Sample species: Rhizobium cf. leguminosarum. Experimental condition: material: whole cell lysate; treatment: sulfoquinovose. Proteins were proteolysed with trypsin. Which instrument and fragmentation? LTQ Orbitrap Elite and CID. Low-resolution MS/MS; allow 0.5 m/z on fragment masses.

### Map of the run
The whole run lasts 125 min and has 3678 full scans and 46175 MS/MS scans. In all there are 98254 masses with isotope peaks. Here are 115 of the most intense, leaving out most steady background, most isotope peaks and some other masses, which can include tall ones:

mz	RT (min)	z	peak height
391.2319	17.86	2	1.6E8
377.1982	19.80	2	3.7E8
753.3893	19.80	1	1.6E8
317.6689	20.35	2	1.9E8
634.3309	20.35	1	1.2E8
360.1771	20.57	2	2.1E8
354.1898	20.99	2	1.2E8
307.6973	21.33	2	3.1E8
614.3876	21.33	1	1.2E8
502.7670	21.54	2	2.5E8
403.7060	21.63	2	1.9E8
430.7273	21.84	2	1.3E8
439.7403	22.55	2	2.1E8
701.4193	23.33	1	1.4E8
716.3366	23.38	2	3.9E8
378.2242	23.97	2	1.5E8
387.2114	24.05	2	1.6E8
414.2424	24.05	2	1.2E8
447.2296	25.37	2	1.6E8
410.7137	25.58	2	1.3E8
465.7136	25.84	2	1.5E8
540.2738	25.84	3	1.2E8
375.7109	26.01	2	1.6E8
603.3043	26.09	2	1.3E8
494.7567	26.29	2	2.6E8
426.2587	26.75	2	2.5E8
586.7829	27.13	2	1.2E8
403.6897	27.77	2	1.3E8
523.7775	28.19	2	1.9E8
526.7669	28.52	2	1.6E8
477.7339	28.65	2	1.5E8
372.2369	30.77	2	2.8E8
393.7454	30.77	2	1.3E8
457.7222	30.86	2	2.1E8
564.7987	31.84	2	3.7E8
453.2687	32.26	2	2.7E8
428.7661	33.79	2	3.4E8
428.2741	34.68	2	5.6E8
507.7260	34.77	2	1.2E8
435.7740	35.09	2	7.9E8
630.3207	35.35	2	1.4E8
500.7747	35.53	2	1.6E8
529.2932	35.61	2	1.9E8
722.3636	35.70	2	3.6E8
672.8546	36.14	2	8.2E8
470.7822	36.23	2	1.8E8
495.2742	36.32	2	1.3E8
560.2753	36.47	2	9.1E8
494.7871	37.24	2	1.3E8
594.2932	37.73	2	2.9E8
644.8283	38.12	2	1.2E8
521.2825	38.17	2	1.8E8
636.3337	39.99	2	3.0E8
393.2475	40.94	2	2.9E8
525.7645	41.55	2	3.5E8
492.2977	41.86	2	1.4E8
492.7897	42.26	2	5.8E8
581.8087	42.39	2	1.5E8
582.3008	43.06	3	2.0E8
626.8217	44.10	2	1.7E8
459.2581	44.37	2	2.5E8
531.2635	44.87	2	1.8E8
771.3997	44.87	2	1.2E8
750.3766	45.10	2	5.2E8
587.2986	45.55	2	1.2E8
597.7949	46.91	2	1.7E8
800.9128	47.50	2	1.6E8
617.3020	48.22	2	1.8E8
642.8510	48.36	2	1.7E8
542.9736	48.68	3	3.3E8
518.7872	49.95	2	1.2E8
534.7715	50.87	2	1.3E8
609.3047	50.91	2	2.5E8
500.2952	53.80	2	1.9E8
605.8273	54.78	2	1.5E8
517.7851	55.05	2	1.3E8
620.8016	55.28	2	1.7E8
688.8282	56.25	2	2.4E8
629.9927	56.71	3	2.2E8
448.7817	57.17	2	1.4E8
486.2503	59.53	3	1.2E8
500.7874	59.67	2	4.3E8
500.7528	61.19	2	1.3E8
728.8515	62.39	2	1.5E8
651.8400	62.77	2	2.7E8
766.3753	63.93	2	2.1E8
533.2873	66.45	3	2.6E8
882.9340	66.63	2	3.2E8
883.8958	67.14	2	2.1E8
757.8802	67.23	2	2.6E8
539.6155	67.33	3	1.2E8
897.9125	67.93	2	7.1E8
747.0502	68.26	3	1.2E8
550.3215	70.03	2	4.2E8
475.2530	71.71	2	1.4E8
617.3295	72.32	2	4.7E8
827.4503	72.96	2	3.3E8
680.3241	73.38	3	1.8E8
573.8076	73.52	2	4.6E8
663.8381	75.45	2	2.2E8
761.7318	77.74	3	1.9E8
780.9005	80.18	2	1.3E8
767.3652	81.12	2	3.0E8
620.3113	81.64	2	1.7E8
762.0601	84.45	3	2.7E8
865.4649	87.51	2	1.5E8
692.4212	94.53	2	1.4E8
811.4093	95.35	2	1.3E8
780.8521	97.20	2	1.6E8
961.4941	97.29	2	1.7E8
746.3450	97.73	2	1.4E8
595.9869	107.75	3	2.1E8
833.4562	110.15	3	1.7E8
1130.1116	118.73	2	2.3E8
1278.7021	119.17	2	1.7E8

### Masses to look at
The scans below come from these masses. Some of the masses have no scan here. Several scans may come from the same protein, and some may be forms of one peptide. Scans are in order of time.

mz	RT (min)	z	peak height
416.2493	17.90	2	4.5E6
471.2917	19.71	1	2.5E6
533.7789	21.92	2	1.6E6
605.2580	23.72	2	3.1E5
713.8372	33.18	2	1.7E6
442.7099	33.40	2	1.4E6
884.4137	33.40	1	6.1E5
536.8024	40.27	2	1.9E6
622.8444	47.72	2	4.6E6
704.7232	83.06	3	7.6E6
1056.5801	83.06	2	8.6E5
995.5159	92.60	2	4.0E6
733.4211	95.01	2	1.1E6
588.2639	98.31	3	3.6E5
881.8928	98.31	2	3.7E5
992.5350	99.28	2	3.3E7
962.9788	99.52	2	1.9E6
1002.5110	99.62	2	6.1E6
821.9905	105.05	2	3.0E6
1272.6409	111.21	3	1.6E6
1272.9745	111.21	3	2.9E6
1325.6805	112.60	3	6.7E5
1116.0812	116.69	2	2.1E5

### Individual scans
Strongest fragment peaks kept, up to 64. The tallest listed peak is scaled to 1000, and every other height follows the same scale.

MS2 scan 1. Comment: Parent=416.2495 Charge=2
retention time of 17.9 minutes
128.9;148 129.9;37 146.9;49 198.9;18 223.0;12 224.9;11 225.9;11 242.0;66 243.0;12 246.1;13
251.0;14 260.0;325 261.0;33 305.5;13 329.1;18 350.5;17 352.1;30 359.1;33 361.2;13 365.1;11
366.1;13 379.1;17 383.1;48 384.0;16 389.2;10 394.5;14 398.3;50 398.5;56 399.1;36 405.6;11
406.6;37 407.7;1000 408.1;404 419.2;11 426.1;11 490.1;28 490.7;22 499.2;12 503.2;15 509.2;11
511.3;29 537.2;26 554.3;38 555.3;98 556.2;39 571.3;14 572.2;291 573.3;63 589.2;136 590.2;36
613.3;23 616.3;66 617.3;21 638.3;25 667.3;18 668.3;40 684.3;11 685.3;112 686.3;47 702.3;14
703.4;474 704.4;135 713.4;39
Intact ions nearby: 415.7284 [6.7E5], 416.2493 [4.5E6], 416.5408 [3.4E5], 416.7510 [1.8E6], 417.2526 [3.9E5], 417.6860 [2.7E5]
Peak labels: 260.0 [y2 +IK], 616.3 [y5 +LNE], 703.4 [y6 +S], 352.1 [y6^2+], 572.2 [b5], 685.3 [b6 +I], 242.0 [y2-18], 554.3 [b5-18], 555.3 [b5-17], 668.3 [b6-17], 408.1 [prec-17^2+], 556.2 [b5-17 isotope], 573.3 [b5 isotope], 617.3 [y5 isotope], 704.4 [y6 isotope]
Suggested sequence: KSLNEIK
Assignment confidence: 0.95

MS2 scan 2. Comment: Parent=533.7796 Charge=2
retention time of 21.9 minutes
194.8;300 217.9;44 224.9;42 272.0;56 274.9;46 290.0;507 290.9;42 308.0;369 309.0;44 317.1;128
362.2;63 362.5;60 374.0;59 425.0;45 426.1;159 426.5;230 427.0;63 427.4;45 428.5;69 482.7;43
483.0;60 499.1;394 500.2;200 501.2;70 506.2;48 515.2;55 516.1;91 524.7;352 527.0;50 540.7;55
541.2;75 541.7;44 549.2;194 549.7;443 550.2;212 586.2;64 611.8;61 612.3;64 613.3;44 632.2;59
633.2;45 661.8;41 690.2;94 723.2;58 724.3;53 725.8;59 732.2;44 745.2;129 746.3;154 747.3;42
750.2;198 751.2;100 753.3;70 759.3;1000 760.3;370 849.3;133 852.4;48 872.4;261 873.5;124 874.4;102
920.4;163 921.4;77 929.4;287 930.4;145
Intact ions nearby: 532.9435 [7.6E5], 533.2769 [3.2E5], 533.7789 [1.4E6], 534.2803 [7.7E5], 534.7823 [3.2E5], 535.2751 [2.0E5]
Peak labels: 217.9 [y2 +AK], 317.1 [y3 +V], 759.3 [y7], 872.4 [y8 +L], 929.4 [y9 +G], 194.8 [b2 +HG], 308.0 [b3 +L], 750.2 [b7], 849.3 [b8 +V], 920.4 [b9 +A], 515.2 [y5-18], 290.0 [b3-18], 732.2 [b7-18], 506.2 [a5], 516.1 [b5-18 or y5-17], 524.7 [prec-18^2+], 751.2 [b7 isotope], 760.3 [y7 isotope], 873.5 [y8 isotope], 921.4 [b9 isotope], 930.4 [y9 isotope]
Suggested sequence: HGLPETDVAK
Assignment confidence: 0.99

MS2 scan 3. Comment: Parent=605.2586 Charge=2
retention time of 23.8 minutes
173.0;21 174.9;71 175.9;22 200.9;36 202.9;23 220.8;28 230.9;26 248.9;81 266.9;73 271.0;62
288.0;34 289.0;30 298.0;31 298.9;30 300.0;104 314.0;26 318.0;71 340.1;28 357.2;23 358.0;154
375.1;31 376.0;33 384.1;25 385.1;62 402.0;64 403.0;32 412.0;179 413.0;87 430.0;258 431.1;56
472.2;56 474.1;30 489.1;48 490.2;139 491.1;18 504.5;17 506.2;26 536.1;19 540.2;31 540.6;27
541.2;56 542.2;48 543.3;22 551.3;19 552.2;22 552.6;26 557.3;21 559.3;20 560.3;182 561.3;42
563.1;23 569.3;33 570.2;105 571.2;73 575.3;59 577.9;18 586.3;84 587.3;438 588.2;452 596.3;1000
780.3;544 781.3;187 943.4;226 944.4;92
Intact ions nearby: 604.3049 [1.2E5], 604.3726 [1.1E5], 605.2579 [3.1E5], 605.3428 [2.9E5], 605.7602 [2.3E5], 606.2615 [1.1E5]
Peak labels: 174.9 [y1 +R], 376.0 [y3 +SN], 536.1 [y4 +C[+57.0215]], 780.3 [y6 +PF], 943.4 [y7 +Y], 266.9 [b2 +EH], 430.0 [b3 +Y], 271.0 [y2-18], 358.0 [y3-18], 248.9 [b2-18], 412.0 [b3-18], 402.0 [a3], 596.3 [prec-18^2+], 431.1 [b3 isotope], 781.3 [y6 isotope], 944.4 [y7 isotope]
Suggested sequence: EHYPFC[+57.0215]SNR
Assignment confidence: 0.99

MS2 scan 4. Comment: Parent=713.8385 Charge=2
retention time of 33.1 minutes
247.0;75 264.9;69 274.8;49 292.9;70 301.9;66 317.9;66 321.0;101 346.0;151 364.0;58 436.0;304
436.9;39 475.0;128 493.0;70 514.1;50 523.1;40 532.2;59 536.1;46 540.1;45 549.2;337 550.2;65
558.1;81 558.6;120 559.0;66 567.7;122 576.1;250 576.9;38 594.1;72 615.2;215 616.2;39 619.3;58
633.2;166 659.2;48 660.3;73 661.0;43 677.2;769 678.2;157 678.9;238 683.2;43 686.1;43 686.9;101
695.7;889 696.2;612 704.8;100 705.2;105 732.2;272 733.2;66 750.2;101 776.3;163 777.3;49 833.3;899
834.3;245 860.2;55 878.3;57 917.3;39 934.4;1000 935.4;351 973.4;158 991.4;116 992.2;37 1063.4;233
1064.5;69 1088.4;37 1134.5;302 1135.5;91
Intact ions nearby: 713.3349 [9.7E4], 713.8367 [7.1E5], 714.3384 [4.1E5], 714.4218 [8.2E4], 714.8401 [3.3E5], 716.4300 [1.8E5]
Peak labels: 321.0 [y3 +SSK], 436.0 [y4 +D], 549.2 [y5 +L], 677.2 [y6 +Q], 776.3 [y7 +V], 833.3 [y8 +G], 934.4 [y9 +T], 1063.4 [y10 +E], 1134.5 [y11 +A], 567.7 [y11^2+], 292.9 [b2 +EY], 364.0 [b3 +A], 493.0 [b4 +E], 594.1 [b5 +T], 750.2 [b7 +GV], 878.3 [b8 +Q], 991.4 [b9 +L], 659.2 [y6-18], 917.3 [y9-17], 346.0 [b3-18], 475.0 [b4-18], 576.1 [b5-18], 633.2 [b6-18], 732.2 [b7-18], 860.2 [b8-18], 973.4 [b9-18], 1088.4 [b10-18], 704.8 [prec-18^2+], 436.9 [y4 isotope], 550.2 [y5 isotope], 576.9 [b5-18 isotope], 678.2 [y6 isotope], 733.2 [b7-18 isotope], 777.3 [y7 isotope], 834.3 [y8 isotope], 935.4 [y9 isotope], 992.2 [b9 isotope], 1064.5 [y10 isotope], 1135.5 [y11 isotope]
Suggested sequence: EYAETGVQLDSSK
Assignment confidence: 0.99

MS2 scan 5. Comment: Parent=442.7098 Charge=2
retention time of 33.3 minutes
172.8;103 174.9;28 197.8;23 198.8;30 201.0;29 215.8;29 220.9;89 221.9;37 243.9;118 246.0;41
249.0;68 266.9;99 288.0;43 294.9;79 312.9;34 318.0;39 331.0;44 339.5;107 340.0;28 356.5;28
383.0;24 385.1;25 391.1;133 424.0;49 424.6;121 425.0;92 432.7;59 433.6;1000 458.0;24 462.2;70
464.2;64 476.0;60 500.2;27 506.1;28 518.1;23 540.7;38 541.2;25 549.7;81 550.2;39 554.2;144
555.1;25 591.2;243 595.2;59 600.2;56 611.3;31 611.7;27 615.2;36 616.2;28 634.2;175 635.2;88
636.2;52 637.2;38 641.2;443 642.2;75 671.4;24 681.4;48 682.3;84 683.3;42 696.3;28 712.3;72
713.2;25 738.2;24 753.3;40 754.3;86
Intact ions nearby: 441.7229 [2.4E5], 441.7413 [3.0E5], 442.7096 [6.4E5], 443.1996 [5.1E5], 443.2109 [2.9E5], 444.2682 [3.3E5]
Peak labels: 391.1 [y3 +PFK], 554.2 [y4 +Y], 641.2 [y5 +S], 712.3 [y6 +A], 172.8 [b2 +DG], 243.9 [b3 +A], 331.0 [b4 +S], 591.2 [b6 +YP], 738.2 [b7 +F], 476.0 [b5-18], 433.6 [prec-18^2+], 555.1 [y4 isotope], 642.2 [y5 isotope], 713.2 [y6 isotope]
Suggested sequence: DGASYPFK
Assignment confidence: 0.95

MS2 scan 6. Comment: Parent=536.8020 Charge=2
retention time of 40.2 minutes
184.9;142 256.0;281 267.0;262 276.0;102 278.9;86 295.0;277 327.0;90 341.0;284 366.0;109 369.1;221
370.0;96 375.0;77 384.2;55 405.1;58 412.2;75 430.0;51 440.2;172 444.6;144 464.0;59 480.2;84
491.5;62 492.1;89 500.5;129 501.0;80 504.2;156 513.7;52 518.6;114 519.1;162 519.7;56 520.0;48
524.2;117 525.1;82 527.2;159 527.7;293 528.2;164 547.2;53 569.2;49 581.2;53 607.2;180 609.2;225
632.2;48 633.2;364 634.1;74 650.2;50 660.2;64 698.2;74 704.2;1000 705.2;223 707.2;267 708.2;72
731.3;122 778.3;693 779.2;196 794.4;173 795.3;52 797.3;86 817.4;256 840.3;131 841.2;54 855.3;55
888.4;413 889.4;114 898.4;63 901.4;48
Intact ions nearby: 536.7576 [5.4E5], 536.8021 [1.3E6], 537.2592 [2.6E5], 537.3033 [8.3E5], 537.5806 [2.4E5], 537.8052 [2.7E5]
Peak labels: 276.0 [y2 +TR], 375.0 [y3 +V], 504.2 [y4 +E], 633.2 [y5 +E], 704.2 [y6 +A], 817.4 [y7 +I], 888.4 [y8 +A], 444.6 [y8^2+], 480.2 [y9^2+ +A], 184.9 [b2 +LA], 256.0 [b3 +A], 369.1 [b4 +I], 440.2 [b5 +A], 569.2 [b6 +E], 698.2 [b7 +E], 797.3 [b8 +V], 898.4 [b9 +T], 341.0 [a4], 412.2 [a5], 527.7 [prec-18^2+], 634.1 [y5 isotope], 705.2 [y6 isotope], 889.4 [y8 isotope]
Suggested sequence: LAAIAEEVTR
Assignment confidence: 0.95

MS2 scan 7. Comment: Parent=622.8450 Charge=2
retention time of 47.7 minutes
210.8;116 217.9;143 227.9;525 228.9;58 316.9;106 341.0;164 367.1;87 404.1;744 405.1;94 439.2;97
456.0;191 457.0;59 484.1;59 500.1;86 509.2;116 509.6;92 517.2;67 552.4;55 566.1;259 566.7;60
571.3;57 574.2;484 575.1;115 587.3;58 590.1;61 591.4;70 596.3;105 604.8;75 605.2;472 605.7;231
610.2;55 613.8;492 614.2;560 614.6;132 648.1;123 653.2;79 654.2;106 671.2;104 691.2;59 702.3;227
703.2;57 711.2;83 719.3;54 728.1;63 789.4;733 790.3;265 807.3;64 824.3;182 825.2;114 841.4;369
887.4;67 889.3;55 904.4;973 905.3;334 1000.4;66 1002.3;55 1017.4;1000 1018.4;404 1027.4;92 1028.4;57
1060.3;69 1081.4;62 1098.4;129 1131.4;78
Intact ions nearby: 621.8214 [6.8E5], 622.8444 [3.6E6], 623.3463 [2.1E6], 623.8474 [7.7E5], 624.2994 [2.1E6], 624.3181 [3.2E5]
Peak labels: 217.9 [y2 +AK], 316.9 [y3 +V], 404.1 [y4 +S], 517.2 [y5 +I], 574.2 [y6 +G], 702.3 [y7 +Q], 789.4 [y8 +S], 904.4 [y9 +D], 1017.4 [y10 +L], 509.2 [y10^2+], 1131.4 [y11 +N], 566.1 [y11^2+], 227.9 [b2 +LN], 341.0 [b3 +L], 456.0 [b4 +D], 671.2 [b6 +SQ], 728.1 [b7 +G], 841.4 [b8 +I], 1027.4 [b10 +SV], 1098.4 [b11 +A], 887.4 [y9-17], 1000.4 [y10-17], 210.8 [b2-17], 439.2 [b4-17], 653.2 [b6-18], 654.2 [b6-17], 711.2 [b7-17], 824.3 [b8-17], 1081.4 [b11-17], 500.1 [y5-17 or y10-18^2+], 614.2 [prec-18^2+], 405.1 [y4 isotope], 457.0 [b4 isotope], 575.1 [y6 isotope], 703.2 [y7 isotope], 790.3 [y8 isotope], 825.2 [b8-17 isotope], 905.3 [y9 isotope], 1018.4 [y10 isotope], 1028.4 [b10 isotope]
Suggested sequence: LNLDSQGISVAK
Assignment confidence: 0.99

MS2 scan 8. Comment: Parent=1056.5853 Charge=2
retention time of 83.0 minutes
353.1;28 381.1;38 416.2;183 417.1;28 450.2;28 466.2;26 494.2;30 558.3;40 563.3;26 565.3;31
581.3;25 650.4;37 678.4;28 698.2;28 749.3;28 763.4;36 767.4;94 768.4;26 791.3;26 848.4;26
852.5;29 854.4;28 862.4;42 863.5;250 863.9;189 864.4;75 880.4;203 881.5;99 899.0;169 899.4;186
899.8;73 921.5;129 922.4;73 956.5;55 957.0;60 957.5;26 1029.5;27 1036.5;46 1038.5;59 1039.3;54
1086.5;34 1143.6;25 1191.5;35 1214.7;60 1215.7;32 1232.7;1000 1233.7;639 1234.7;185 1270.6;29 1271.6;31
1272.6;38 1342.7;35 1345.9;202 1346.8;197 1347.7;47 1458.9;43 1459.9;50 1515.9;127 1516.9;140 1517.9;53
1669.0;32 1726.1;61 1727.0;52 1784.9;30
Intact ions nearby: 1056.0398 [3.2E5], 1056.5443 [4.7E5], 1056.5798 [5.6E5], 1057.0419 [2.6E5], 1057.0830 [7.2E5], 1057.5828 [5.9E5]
Peak labels: 558.3 [y5], 921.5 [y8 +SLY], 1036.5 [y9 +D], 1232.7 [y11 +PV], 1345.9 [y12 +I], 1458.9 [y13 +L], 1515.9 [y14 +G], 1726.1 [y16 +PI], 863.9 [y16^2+], 899.4 [y17^2+ +A], 767.4 [b8], 880.4 [b9 +I], 1191.5 [b12 +PVD], 1214.7 [y11-18], 466.2 [b5-18], 749.3 [b8-18], 862.4 [b9-18], 852.5 [a9], 768.4 [b8 isotope], 881.5 [b9 isotope], 922.4 [y8 isotope], 1233.7 [y11 isotope], 1346.8 [y12 isotope], 1516.9 [y14 isotope], 1727.0 [y16 isotope]
Suggested sequence: AEDAPIGLIPVDSLYSPVKK
Assignment confidence: 0.99

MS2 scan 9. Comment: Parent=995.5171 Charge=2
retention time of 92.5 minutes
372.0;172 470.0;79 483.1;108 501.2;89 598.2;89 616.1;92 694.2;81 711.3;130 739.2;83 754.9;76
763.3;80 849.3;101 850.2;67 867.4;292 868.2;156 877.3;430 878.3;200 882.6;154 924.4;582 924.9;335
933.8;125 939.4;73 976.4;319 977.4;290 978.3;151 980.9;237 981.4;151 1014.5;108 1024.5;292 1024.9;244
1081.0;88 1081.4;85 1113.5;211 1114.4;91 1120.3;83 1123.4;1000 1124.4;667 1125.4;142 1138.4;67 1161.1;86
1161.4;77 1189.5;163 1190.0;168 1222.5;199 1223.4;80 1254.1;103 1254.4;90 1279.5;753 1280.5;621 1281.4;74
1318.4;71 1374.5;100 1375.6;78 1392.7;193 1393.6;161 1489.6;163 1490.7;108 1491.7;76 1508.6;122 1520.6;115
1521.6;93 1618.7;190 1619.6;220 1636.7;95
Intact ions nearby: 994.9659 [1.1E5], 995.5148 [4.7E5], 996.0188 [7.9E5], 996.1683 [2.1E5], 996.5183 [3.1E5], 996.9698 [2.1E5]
Peak labels: 372.0 [y3 +PQK], 501.2 [y4 +E], 616.1 [y5 +D], 763.3 [y6 +F], 877.3 [y7 +N], 976.4 [y8 +V], 1123.4 [y9 +F], 1222.5 [y10 +V], 1279.5 [y11 +G], 1392.7 [y12 +L], 1520.6 [y13 +Q], 882.6 [y15^2+ +QD], 939.4 [y16^2+ +L], 470.0 [b4], 598.2 [b5 +Q], 711.3 [b6 +L], 867.4 [b8 +GV], 1014.5 [b9 +F], 1113.5 [b10 +V], 1489.6 [b13 +NFD], 1618.7 [b14 +E], 483.1 [y4-18], 694.2 [b6-17], 849.3 [b8-18], 1374.5 [b12 or y12-18], 850.2 [b8-18 isotope], 868.2 [b8 isotope], 878.3 [y7 isotope], 1114.4 [b10 isotope], 1124.4 [y9 isotope], 1223.4 [y10 isotope], 1280.5 [y11 isotope], 1393.6 [y12 isotope], 1490.7 [b13 isotope], 1521.6 [y13 isotope], 1619.6 [b14 isotope]
Suggested sequence: ILQDQLGVFVNFDEPQK
Assignment confidence: 0.99

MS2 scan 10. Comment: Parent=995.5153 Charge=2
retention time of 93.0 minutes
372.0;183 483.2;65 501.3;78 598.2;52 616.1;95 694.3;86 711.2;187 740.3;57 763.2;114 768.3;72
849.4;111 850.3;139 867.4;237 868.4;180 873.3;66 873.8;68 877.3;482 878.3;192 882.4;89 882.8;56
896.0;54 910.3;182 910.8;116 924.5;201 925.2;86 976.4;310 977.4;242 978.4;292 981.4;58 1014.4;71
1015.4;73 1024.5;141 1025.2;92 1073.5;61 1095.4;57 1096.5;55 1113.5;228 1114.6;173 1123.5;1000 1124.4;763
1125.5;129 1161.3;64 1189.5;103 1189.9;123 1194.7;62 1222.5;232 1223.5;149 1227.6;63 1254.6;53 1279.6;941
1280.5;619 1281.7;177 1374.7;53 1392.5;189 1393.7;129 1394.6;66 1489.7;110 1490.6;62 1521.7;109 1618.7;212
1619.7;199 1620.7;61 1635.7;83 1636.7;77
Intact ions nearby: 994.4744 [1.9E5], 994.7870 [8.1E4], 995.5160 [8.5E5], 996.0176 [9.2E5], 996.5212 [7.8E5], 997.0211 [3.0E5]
The same precursor as scan 9. Shared peaks include that scan's y6, y7, y8, y9, y10, y11, y12 and y15^2+.
Peak labels: 501.3 [y4], 616.1 [y5 +D], 763.2 [y6 +F], 877.3 [y7 +N], 976.4 [y8 +V], 1123.5 [y9 +F], 1222.5 [y10 +V], 1279.6 [y11 +G], 1392.5 [y12 +L], 1635.7 [y14 +DQ], 882.4 [y15^2+ +Q], 711.2 [b6], 768.3 [b7 +G], 867.4 [b8 +V], 1014.4 [b9 +F], 1113.5 [b10 +V], 1227.6 [b11 +N], 1489.7 [b13 +FD], 1618.7 [b14 +E], 483.2 [y4-18], 694.3 [b6-17], 849.4 [b8-18], 850.3 [b8-17], 1095.4 [b10-18], 740.3 [a7], 878.3 [y7 isotope], 977.4 [y8 isotope], 1114.6 [b10 isotope], 1124.4 [y9 isotope], 1223.5 [y10 isotope], 1280.5 [y11 isotope], 1393.7 [y12 isotope], 1490.6 [b13 isotope], 1619.7 [b14 isotope], 1636.7 [y14 isotope]
Suggested sequence: ILQDQLGVFVNFDEPQK
Assignment confidence: 0.99

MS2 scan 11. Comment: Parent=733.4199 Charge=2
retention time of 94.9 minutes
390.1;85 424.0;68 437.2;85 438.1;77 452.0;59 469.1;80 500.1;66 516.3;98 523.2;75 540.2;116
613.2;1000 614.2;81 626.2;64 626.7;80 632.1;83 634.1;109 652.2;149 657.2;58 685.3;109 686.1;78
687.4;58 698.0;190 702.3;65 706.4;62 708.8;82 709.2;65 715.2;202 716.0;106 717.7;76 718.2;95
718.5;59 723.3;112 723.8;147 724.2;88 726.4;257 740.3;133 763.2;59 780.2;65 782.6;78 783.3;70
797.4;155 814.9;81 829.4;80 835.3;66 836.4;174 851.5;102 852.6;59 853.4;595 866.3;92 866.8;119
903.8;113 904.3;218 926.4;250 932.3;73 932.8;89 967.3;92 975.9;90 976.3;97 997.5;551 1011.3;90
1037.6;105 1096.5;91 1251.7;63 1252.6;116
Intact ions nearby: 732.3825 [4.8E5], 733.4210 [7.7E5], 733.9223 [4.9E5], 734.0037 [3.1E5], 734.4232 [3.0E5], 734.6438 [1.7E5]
Peak labels: 516.3 [y4], 613.2 [y5 +P], 726.4 [y6 +I], 797.4 [y7 +A], 926.4 [y8 +E], 997.5 [y9 +A], 1096.5 [y10 +V], 698.0 [y13^2+ +ANL], 469.1 [b5], 540.2 [b6 +A], 740.3 [b8 +EA], 853.4 [b9 +I], 523.2 [b6-17], 652.2 [b7-17], 723.3 [b8-17], 835.3 [b9-18], 836.4 [b9-17], 932.3 [b10-18], 614.2 [y5 isotope]
Suggested sequence: AANLVAEAIPLLDR
Assignment confidence: 0.99

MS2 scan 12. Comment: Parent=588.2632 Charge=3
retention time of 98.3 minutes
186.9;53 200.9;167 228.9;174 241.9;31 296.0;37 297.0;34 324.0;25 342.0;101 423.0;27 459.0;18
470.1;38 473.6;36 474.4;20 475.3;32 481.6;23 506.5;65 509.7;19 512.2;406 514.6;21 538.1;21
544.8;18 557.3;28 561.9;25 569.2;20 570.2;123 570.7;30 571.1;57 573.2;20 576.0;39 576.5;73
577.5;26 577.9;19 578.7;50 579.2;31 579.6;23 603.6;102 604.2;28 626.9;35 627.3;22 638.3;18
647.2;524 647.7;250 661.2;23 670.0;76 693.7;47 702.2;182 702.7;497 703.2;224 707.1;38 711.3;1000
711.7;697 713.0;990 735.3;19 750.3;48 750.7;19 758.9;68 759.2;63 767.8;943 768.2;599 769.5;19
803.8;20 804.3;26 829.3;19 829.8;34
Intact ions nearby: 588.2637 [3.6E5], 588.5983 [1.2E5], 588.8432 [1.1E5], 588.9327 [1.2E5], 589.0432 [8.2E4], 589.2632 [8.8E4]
Peak labels: 661.2 [y5], 603.6 [y10^2+], 647.2 [y11^2+ +S], 711.3 [y12^2+ +Q], 767.8 [y13^2+ +I], 512.2 [y13^3+], 228.9 [b2 +DL], 342.0 [b3 +I], 470.1 [b4 +Q], 557.3 [b5 +S], 702.2 [y12-18^2+]
Suggested sequence: DLIQSMDDAIDMMHK
Assignment confidence: 0.99

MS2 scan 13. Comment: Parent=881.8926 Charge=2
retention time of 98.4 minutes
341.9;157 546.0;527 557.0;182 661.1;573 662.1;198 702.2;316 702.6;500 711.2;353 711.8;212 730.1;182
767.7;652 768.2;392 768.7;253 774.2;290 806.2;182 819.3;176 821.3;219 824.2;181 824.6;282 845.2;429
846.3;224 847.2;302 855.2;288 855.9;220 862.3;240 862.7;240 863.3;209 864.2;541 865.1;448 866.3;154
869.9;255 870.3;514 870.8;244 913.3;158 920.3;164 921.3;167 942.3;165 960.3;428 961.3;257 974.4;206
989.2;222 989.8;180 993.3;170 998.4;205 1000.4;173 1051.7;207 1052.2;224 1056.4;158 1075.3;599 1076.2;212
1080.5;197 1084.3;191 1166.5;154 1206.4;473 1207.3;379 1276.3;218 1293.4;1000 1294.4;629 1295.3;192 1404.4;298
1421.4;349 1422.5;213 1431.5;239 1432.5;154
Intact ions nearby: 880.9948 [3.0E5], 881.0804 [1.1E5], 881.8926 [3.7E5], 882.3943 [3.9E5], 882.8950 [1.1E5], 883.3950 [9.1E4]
Same neutral mass as scan 12, at another charge and at about the same time. Recurring here: scan 12's b3, b5, y5, y12^2+ and y13^2+.
Peak labels: 546.0 [y4], 661.1 [y5 +D], 774.2 [y6 +I], 845.2 [y7 +A], 960.3 [y8 +D], 1075.3 [y9 +D], 1206.4 [y10 +M], 1293.4 [y11 +S], 1421.4 [y12 +Q], 711.2 [y12^2+], 767.7 [y13^2+ +I], 824.2 [y14^2+ +L], 341.9 [b3 +DLI], 557.0 [b5 +QS], 989.2 [b9], 942.3 [y8-18], 1404.4 [y12-17], 1084.3 [b10-18], 662.1 [y5 isotope], 846.3 [y7 isotope], 961.3 [y8 isotope], 1076.2 [y9 isotope], 1207.3 [y10 isotope], 1294.4 [y11 isotope], 1422.5 [y12 isotope]
Suggested sequence: DLIQSMDDAIDMMHK
Assignment confidence: 0.99

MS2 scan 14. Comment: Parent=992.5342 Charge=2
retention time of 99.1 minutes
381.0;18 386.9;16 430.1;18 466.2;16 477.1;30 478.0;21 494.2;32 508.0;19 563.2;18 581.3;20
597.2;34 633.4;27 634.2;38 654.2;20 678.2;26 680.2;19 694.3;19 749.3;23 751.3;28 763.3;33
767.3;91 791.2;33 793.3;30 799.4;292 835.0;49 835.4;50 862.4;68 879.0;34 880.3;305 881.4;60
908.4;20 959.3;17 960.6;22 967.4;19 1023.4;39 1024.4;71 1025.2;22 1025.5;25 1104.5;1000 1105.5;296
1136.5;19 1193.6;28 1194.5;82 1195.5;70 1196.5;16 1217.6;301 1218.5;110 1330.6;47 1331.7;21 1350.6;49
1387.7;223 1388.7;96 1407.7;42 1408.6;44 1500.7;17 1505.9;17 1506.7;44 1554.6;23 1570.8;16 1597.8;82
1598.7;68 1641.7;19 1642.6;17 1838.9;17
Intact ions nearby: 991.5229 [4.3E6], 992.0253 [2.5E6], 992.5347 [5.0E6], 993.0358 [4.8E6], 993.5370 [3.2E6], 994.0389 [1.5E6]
Compared with scan 8, the neutral mass is about 128.10 Da lighter. Shared peaks include scan 8's b8 and b9. Moved by the same mass: scan 8's y8 to 793.3 (y7 here), y9 to 908.4 (y8 here), y11 to 1104.5 (y10 here), y12 to 1217.6 (y11 here), y13 to 1330.6 (y12 here).
Peak labels: 793.3 [y7], 908.4 [y8 +D], 1104.5 [y10 +PV], 1217.6 [y11 +I], 1330.6 [y12 +L], 1387.7 [y13 +G], 1597.8 [y15 +PI], 799.4 [y15^2+], 835.0 [y16^2+ +A], 597.2 [b6], 654.2 [b7 +G], 767.3 [b8 +L], 880.3 [b9 +I], 1554.6 [b15], 1641.7 [b16 +S], 749.3 [b8-18], 862.4 [b9-18], 881.4 [b9 isotope], 1105.5 [y10 isotope], 1218.5 [y11 isotope], 1331.7 [y12 isotope], 1388.7 [y13 isotope], 1598.7 [y15 isotope], 1642.6 [b16 isotope]
Suggested sequence: AEDAPIGLIPVDSLYSPVK
Assignment confidence: 0.99

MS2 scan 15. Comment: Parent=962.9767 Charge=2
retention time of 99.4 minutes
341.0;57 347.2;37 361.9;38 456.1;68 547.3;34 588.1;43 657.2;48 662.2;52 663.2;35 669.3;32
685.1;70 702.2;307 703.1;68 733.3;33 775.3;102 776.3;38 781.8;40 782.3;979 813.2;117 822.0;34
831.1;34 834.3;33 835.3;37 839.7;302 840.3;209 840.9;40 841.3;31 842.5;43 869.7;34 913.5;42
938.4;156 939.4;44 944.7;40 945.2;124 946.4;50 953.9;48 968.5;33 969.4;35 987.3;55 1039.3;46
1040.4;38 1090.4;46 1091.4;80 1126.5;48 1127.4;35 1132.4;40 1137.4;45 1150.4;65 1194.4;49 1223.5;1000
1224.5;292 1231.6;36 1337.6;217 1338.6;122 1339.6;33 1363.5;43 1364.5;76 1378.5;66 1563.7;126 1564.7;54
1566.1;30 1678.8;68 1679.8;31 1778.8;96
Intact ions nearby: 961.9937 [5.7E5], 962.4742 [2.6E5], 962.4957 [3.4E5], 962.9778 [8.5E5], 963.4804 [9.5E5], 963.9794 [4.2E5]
Peak labels: 347.2 [y3 +SIK], 547.3 [y5 +SL], 662.2 [y6 +D], 775.3 [y7 +L], 938.4 [y8 +Y], 1126.5 [y10 +ST], 1223.5 [y11 +P], 1337.6 [y12 +N], 669.3 [y12^2+], 1563.7 [y14 +PE], 782.3 [y14^2+], 1678.8 [y15 +D], 839.7 [y15^2+], 913.5 [y16^2+ +F], 588.1 [b5], 702.2 [b6 +N], 987.3 [b9 +PST], 1150.4 [b10 +Y], 1378.5 [b12 +LD], 1778.8 [b16], 685.1 [b6-17], 969.4 [b9-18], 1132.4 [b10-18], 953.9 [prec-18^2+], 703.1 [b6 isotope], 776.3 [y7 isotope], 939.4 [y8 isotope], 1127.4 [y10 isotope], 1224.5 [y11 isotope], 1338.6 [y12 isotope], 1564.7 [y14 isotope], 1679.8 [y15 isotope]
Suggested sequence: VFDPENPSTYLDSLSIK
Assignment confidence: 0.99

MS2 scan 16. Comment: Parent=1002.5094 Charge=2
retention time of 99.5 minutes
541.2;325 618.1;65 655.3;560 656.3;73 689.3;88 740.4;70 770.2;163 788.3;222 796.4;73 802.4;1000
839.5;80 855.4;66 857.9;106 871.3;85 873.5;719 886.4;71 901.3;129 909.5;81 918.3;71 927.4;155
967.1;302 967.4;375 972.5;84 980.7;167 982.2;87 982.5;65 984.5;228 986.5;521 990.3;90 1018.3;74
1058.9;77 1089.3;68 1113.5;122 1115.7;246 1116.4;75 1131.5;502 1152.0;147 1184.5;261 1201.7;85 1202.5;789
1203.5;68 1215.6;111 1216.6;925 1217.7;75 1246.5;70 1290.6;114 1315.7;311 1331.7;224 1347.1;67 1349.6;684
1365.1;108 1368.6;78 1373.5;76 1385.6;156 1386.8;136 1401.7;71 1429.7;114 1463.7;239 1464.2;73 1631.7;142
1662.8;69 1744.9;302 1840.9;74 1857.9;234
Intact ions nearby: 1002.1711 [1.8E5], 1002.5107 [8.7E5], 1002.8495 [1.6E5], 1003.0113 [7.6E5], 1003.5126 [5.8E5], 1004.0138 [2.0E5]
Peak labels: 541.2 [y5], 655.3 [y6 +N], 802.4 [y7 +F], 873.5 [y8 +A], 986.5 [y9 +L], 1115.7 [y10 +E], 1216.6 [y11 +T], 1315.7 [y12 +V], 1386.8 [y13 +A], 618.1 [b5], 689.3 [b6 +A], 788.3 [b7 +V], 1018.3 [b9 +TE], 1131.5 [b10 +L], 1202.5 [b11 +A], 1349.6 [b12 +F], 1463.7 [b13 +N], 1631.7 [b15 +PA], 1744.9 [b16 +L], 1857.9 [b17 +L], 1368.6 [y13-18], 770.2 [b7-18], 871.3 [b8-18], 1113.5 [b10-18], 1184.5 [b11-18], 1331.7 [b12-18], 1840.9 [b17-17], 656.3 [y6 isotope], 1203.5 [b11 isotope], 1217.7 [y11 isotope]
Suggested sequence: ETEEEAVTELAFNPALLK
Assignment confidence: 0.99

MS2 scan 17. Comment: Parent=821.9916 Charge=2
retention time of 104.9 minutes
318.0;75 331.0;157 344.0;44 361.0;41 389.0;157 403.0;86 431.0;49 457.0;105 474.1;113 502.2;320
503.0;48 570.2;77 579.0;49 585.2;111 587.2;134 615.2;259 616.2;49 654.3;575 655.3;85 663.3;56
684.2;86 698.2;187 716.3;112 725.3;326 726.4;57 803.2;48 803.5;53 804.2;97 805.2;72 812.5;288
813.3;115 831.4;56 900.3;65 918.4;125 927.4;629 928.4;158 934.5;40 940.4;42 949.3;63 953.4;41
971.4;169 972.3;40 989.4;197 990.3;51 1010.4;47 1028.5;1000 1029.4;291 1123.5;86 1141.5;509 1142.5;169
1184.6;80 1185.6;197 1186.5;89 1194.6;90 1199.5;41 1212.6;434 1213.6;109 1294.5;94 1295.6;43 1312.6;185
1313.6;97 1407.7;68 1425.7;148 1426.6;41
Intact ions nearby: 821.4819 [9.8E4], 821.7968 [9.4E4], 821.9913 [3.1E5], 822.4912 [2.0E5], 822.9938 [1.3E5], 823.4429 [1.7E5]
Peak labels: 331.0 [y3 +IAK], 654.3 [y6 +PLI], 725.3 [y7 +A], 812.5 [y8 +S], 927.4 [y9 +D], 1028.5 [y10 +T], 1141.5 [y11 +L], 1212.6 [y12 +A], 663.3 [y13^2+ +I], 318.0 [b3 +LGF], 431.0 [b4 +I], 502.2 [b5 +A], 615.2 [b6 +L], 716.3 [b7 +T], 831.4 [b8 +D], 918.4 [b9 +S], 989.4 [b10 +A], 1199.5 [b12 +PL], 1312.6 [b13 +I], 1425.7 [b14 +I], 1010.4 [y10-18], 1123.5 [y11-18], 1194.6 [y12-18], 698.2 [b7-18], 900.3 [b9-18], 971.4 [b10-18], 1294.5 [b13-18], 1407.7 [b14-18], 474.1 [a5], 587.2 [a6], 503.0 [b5 isotope], 616.2 [b6 isotope], 655.3 [y6 isotope], 726.4 [y7 isotope], 928.4 [y9 isotope], 972.3 [b10-18 isotope], 990.3 [b10 isotope], 1029.4 [y10 isotope], 1142.5 [y11 isotope], 1213.6 [y12 isotope], 1295.6 [b13-18 isotope], 1313.6 [b13 isotope], 1426.6 [b14 isotope]
Suggested sequence: LGFIALTDSAPLIIAK
Assignment confidence: 0.99

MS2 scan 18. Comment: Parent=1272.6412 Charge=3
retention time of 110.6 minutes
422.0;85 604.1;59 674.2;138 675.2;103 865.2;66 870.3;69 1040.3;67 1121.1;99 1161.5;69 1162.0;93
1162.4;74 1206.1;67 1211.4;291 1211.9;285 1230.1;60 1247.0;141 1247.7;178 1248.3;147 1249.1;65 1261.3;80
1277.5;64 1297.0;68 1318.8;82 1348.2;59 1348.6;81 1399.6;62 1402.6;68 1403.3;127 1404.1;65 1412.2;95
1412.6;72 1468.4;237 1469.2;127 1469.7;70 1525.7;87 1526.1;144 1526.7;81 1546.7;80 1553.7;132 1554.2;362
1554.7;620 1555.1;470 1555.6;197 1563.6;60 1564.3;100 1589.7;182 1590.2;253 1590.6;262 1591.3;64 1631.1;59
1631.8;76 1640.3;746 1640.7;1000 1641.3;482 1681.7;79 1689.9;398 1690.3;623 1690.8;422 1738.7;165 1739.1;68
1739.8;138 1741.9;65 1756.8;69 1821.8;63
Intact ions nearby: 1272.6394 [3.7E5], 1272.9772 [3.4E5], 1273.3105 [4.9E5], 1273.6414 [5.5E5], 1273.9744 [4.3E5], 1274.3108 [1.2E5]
Peak labels: 674.2 [y6], 870.3 [y15^2+], 1040.3 [y18^2+ +ILN], 1161.5 [y20^2+ +IE], 1247.0 [y22^2+ +GD], 1297.0 [y23^2+ +V], 1525.7 [y27^2+], 1554.2 [y28^2+ +G], 1589.7 [y29^2+ +A], 1640.3 [y30^2+ +T], 1739.1 [y32^2+ +VV], 1230.1 [y35^3+ +GPG], 1821.8 [b35^2+]
Suggested sequence: QGPGVVTAGDIQTVGDIEILNPEHVIC[+57.0215]TLDEGAEIR
Assignment confidence: 0.90

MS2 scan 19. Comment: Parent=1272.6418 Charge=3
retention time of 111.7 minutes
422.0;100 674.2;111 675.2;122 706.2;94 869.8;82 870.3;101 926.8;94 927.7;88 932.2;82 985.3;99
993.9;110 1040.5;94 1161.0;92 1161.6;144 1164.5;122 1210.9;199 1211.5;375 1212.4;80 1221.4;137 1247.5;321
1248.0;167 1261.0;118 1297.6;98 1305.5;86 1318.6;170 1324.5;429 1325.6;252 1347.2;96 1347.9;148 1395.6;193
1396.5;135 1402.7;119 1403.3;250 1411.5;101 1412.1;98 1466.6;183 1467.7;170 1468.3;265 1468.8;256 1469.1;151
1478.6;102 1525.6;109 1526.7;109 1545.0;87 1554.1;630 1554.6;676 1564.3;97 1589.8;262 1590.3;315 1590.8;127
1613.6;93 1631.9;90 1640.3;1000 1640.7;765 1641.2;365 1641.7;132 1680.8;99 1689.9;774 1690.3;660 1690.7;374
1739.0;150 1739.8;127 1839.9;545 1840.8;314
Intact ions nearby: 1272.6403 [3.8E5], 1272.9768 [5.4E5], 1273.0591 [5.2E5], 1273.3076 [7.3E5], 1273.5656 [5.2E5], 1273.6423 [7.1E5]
The same precursor as scan 18. The peaks in common include that scan's y6, y18^2+, y22^2+, y27^2+, y28^2+ and y30^2+.
Peak labels: 674.2 [y6], 1040.5 [y18^2+], 1161.0 [y20^2+ +IE], 1247.5 [y22^2+ +GD], 1347.2 [y24^2+ +TV], 1411.5 [y25^2+ +Q], 1525.6 [y27^2+ +DI], 1554.1 [y28^2+ +G], 1640.3 [y30^2+ +TA], 1221.4 [b24^2+], 1545.0 [y28-18^2+], 1478.6 [b16-17], 869.8 [b18^2+ or y15^2+], 1739.0 [y32^2+ or y15]
Suggested sequence: QGPGVVTAGDIQTVGDIEILNPEHVIC[+57.0215]TLDEGAEIR
Assignment confidence: 0.90

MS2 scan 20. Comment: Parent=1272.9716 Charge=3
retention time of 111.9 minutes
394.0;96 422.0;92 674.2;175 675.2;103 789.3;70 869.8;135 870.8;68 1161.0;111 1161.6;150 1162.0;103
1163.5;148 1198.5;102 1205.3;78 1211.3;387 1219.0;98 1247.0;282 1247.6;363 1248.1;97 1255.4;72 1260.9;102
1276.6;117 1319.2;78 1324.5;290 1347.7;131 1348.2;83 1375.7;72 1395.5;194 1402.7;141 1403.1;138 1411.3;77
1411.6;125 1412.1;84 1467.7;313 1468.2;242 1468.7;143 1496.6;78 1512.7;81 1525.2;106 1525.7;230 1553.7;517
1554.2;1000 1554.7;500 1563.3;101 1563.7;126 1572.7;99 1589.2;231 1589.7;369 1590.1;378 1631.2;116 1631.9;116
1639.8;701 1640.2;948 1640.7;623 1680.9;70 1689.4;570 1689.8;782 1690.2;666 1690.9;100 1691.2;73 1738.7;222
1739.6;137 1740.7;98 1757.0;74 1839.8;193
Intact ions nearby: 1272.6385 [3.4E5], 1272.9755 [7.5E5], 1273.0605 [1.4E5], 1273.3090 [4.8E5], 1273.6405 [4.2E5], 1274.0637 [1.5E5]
Compared with scan 19, the neutral mass is about 0.99 Da heavier. Shared peaks include scan 19's y6, y22^2+, y25^2+, y27^2+, y28^2+ and y30^2+.
Peak labels: 674.2 [y6], 789.3 [y7 +D], 1163.5 [y10 +C[+57.0215]TL], 1276.6 [y11 +I], 1375.7 [y12 +V], 1512.7 [y13 +H], 1738.7 [y15 +PE], 1161.6 [y20^2+], 1219.0 [y21^2+ +D], 1247.6 [y22^2+ +G], 1347.7 [y24^2+ +TV], 1411.6 [y25^2+ +Q], 1468.2 [y26^2+ +I], 1525.7 [y27^2+ +D], 1554.2 [y28^2+ +G], 1590.1 [y29^2+ +A], 1640.2 [y30^2+ +T], 1689.8 [y31^2+ +V], 1211.3 [y34^3+ +PGV], 1572.7 [b30^2+], 1402.7 [y25-18^2+], 1680.9 [y31-18^2+], 1205.3 [y34-18^3+], 1563.3 [b30-18^2+], 869.8 [b18^2+ or y15^2+]
Suggested sequence: QGPGVVTAGDIQTVGDIEILN[+0.9840]PEHVIC[+57.0215]TLDEGAEIR
Assignment confidence: 0.95

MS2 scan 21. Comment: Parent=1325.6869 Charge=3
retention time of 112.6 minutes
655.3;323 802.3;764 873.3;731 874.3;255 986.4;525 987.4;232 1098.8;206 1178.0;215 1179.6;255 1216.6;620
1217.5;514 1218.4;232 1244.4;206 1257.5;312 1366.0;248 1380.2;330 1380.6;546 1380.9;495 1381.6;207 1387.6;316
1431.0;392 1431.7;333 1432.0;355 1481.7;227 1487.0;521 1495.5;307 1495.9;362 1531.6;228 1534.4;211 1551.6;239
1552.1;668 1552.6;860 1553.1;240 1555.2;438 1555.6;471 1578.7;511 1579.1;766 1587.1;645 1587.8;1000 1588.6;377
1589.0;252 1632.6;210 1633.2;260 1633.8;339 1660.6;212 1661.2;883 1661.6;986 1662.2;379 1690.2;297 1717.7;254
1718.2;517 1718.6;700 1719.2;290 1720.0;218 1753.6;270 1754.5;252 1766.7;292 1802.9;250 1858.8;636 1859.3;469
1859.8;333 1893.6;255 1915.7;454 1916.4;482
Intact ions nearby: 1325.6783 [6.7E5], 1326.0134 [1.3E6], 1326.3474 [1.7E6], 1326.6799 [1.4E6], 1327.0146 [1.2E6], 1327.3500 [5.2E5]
Compared with scan 16, the neutral mass is about 1971.03 Da heavier. The peaks in common include that scan's y6, y7, y8 and y11.
Peak labels: 655.3 [y6], 802.3 [y7 +F], 873.3 [y8 +A], 1216.6 [y11 +TEL], 1431.7 [y25^2+], 1481.7 [y26^2+ +V], 1555.2 [y27^2+ +F], 1633.2 [y29^2+ +GV], 1753.6 [y31^2+ +QL], 1380.6 [b24^2+], 1431.0 [b25^2+ +T], 1495.5 [b26^2+ +E], 1552.1 [b27^2+ +L], 1587.1 [b28^2+ +A], 1661.2 [b29^2+ +F], 1718.2 [b30^2+ +N], 1766.7 [b31^2+ +P], 1858.8 [b33^2+ +AL], 986.4 [y9 or b17^2+], 1366.0 [y24-17^2+ or y24-18^2+], 874.3 [y8 isotope], 1217.5 [y11 isotope]
Suggested sequence: ILQDQLGVFVNFDEPQKETEEEAVTELAFNPALLK
Assignment confidence: 0.90

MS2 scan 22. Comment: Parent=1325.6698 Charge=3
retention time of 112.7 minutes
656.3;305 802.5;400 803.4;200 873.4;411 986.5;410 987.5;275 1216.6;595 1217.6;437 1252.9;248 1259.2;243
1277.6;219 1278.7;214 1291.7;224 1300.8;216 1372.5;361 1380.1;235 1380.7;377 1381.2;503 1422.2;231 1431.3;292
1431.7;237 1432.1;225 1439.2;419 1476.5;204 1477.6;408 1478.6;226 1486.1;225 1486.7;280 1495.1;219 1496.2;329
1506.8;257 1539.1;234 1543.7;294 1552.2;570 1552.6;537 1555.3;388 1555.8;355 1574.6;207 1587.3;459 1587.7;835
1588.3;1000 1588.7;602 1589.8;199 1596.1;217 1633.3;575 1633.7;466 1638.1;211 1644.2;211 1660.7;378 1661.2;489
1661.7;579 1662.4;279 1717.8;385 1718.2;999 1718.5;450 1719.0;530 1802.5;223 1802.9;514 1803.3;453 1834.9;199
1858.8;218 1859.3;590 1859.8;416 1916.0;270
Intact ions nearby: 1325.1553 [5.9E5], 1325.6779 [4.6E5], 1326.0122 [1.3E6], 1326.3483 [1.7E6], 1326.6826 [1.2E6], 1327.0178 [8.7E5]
Same precursor as scan 21 and at about the same time. Shared peaks include that scan's b29^2+, b30^2+, b33^2+, y7, y8, y11, y25^2+ and y29^2+.
Peak labels: 802.5 [y7], 873.4 [y8 +A], 986.5 [y9 +L], 1216.6 [y11 +TE], 1431.7 [y25^2+], 1633.3 [y29^2+], 1380.7 [b24^2+], 1495.1 [b26^2+ +TE], 1552.2 [b27^2+ +L], 1587.7 [b28^2+ +A], 1661.2 [b29^2+ +F], 1718.2 [b30^2+ +N], 1858.8 [b33^2+ +PAL], 1486.1 [b26-18^2+], 803.4 [y7 isotope], 987.5 [y9 isotope], 1217.6 [y11 isotope]
Suggested sequence: ILQDQLGVFVNFDEPQKETEEEAVTELAFNPALLK
Assignment confidence: 0.90

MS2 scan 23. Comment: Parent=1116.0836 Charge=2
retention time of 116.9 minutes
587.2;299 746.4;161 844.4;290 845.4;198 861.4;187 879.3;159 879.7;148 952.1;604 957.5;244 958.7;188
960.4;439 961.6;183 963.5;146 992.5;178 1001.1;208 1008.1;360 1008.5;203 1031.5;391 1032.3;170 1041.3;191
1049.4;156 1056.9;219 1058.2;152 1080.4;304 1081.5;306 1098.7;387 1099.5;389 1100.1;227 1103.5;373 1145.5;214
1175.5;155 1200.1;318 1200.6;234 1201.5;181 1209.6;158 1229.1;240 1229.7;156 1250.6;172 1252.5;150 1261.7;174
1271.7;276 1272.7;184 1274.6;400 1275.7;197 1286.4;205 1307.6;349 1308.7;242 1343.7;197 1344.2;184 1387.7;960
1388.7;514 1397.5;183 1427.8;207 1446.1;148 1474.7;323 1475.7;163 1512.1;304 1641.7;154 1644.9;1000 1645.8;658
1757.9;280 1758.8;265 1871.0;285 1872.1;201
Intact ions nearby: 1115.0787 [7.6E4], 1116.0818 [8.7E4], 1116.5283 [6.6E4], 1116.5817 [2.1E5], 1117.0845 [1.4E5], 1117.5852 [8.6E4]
Peak labels: 587.2 [y5], 844.4 [y8 +SGI], 957.5 [y9 +I], 1200.6 [y11 +NE], 1271.7 [y12 +A], 746.4 [b6], 861.4 [b7 +D], 960.4 [b8 +V], 1031.5 [b9 +A], 1145.5 [b10 +N], 1274.6 [b11 +E], 1387.7 [b12 +I], 1474.7 [b13 +S], 1644.9 [b15 +GI], 1757.9 [b16 +L], 1871.0 [b17 +I], 845.4 [y8 isotope], 958.7 [y9 isotope], 961.6 [b8 isotope], 1032.3 [b9 isotope], 1201.5 [y11 isotope], 1272.7 [y12 isotope], 1275.7 [b11 isotope], 1388.7 [b12 isotope], 1475.7 [b13 isotope], 1645.8 [b15 isotope], 1758.8 [b16 isotope], 1872.1 [b17 isotope]
Suggested sequence: VVDRFEDVANEISGILIENV
Assignment confidence: 0.99

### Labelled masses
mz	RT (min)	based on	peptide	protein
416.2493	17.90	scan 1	KSLNEIK	rpoA
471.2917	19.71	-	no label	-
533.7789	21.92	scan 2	HGLPETDVAK	ABC transporter substrate-binding protein (A0A6P0DD26)
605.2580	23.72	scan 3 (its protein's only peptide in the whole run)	EHYPFC[+57.0215]SNR	yacG (rests on one peptide)
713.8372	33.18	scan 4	EYAETGVQLDSSK	ABC transporter substrate-binding protein (A0A6P0DD26)
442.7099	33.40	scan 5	DGASYPFK	ABC transporter substrate-binding protein (A0A6P0DD26)
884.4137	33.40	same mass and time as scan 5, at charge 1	DGASYPFK	ABC transporter substrate-binding protein (A0A6P0DD26)
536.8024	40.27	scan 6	LAAIAEEVTR	DUF47 domain-containing protein (A0A444IM55)
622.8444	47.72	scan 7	LNLDSQGISVAK	ABC transporter substrate-binding protein (A0A6P0DD26)
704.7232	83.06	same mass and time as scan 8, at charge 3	AEDAPIGLIPVDSLYSPVKK	rpoA
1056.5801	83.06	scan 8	AEDAPIGLIPVDSLYSPVKK	rpoA
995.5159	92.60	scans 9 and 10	ILQDQLGVFVNFDEPQK	rpoA
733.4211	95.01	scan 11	AANLVAEAIPLLDR	DUF47 domain-containing protein (A0A444IM55)
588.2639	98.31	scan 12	DLIQSMDDAIDMMHK	DUF47 domain-containing protein (A0A444IM55)
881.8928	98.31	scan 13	DLIQSMDDAIDMMHK	DUF47 domain-containing protein (A0A444IM55)
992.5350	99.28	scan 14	AEDAPIGLIPVDSLYSPVK	rpoA
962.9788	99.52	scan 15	VFDPENPSTYLDSLSIK	a variant or close relative of ABC transporter substrate-binding protein (A0A6P0DD26)
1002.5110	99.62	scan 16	ETEEEAVTELAFNPALLK	rpoA
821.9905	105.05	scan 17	LGFIALTDSAPLIIAK	ABC transporter substrate-binding protein (A0A6P0DD26)
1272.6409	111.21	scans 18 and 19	QGPGVVTAGDIQTVGDIEILNPEHVIC[+57.0215]TLDEGAEIR	rpoA
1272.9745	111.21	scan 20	QGPGVVTAGDIQTVGDIEILN[+0.9840]PEHVIC[+57.0215]TLDEGAEIR	rpoA
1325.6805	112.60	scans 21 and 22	ILQDQLGVFVNFDEPQKETEEEAVTELAFNPALLK	rpoA
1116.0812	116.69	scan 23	VVDRFEDVANEISGILIENV	DUF47 domain-containing protein (A0A444IM55)

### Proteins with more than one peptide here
- Scans 1, 8, 9, 10, 14, 16, 18, 19, 20, 21 and 22: 7 peptides of DNA-directed RNA polymerase subunit alpha (rpoA, B5ZZ57, Rhizobium leguminosarum). These scans cover residues 106-141, 160-179, 220-254 and 297-303 of its 336 residues.
- Scans 2, 4, 5, 7, 15 and 17: 6 peptides of ABC transporter substrate-binding protein (GUK36_10285, A0A6P0DD26, Rhizobium leguminosarum) or of its close relatives.
- Scans 6, 11, 12, 13 and 23: 4 peptides of DUF47 domain-containing protein (ELH90_33845, A0A444IM55, Rhizobium leguminosarum). These scans cover residues 82-96, 123-136, 144-153 and 195-214 of its 214 residues.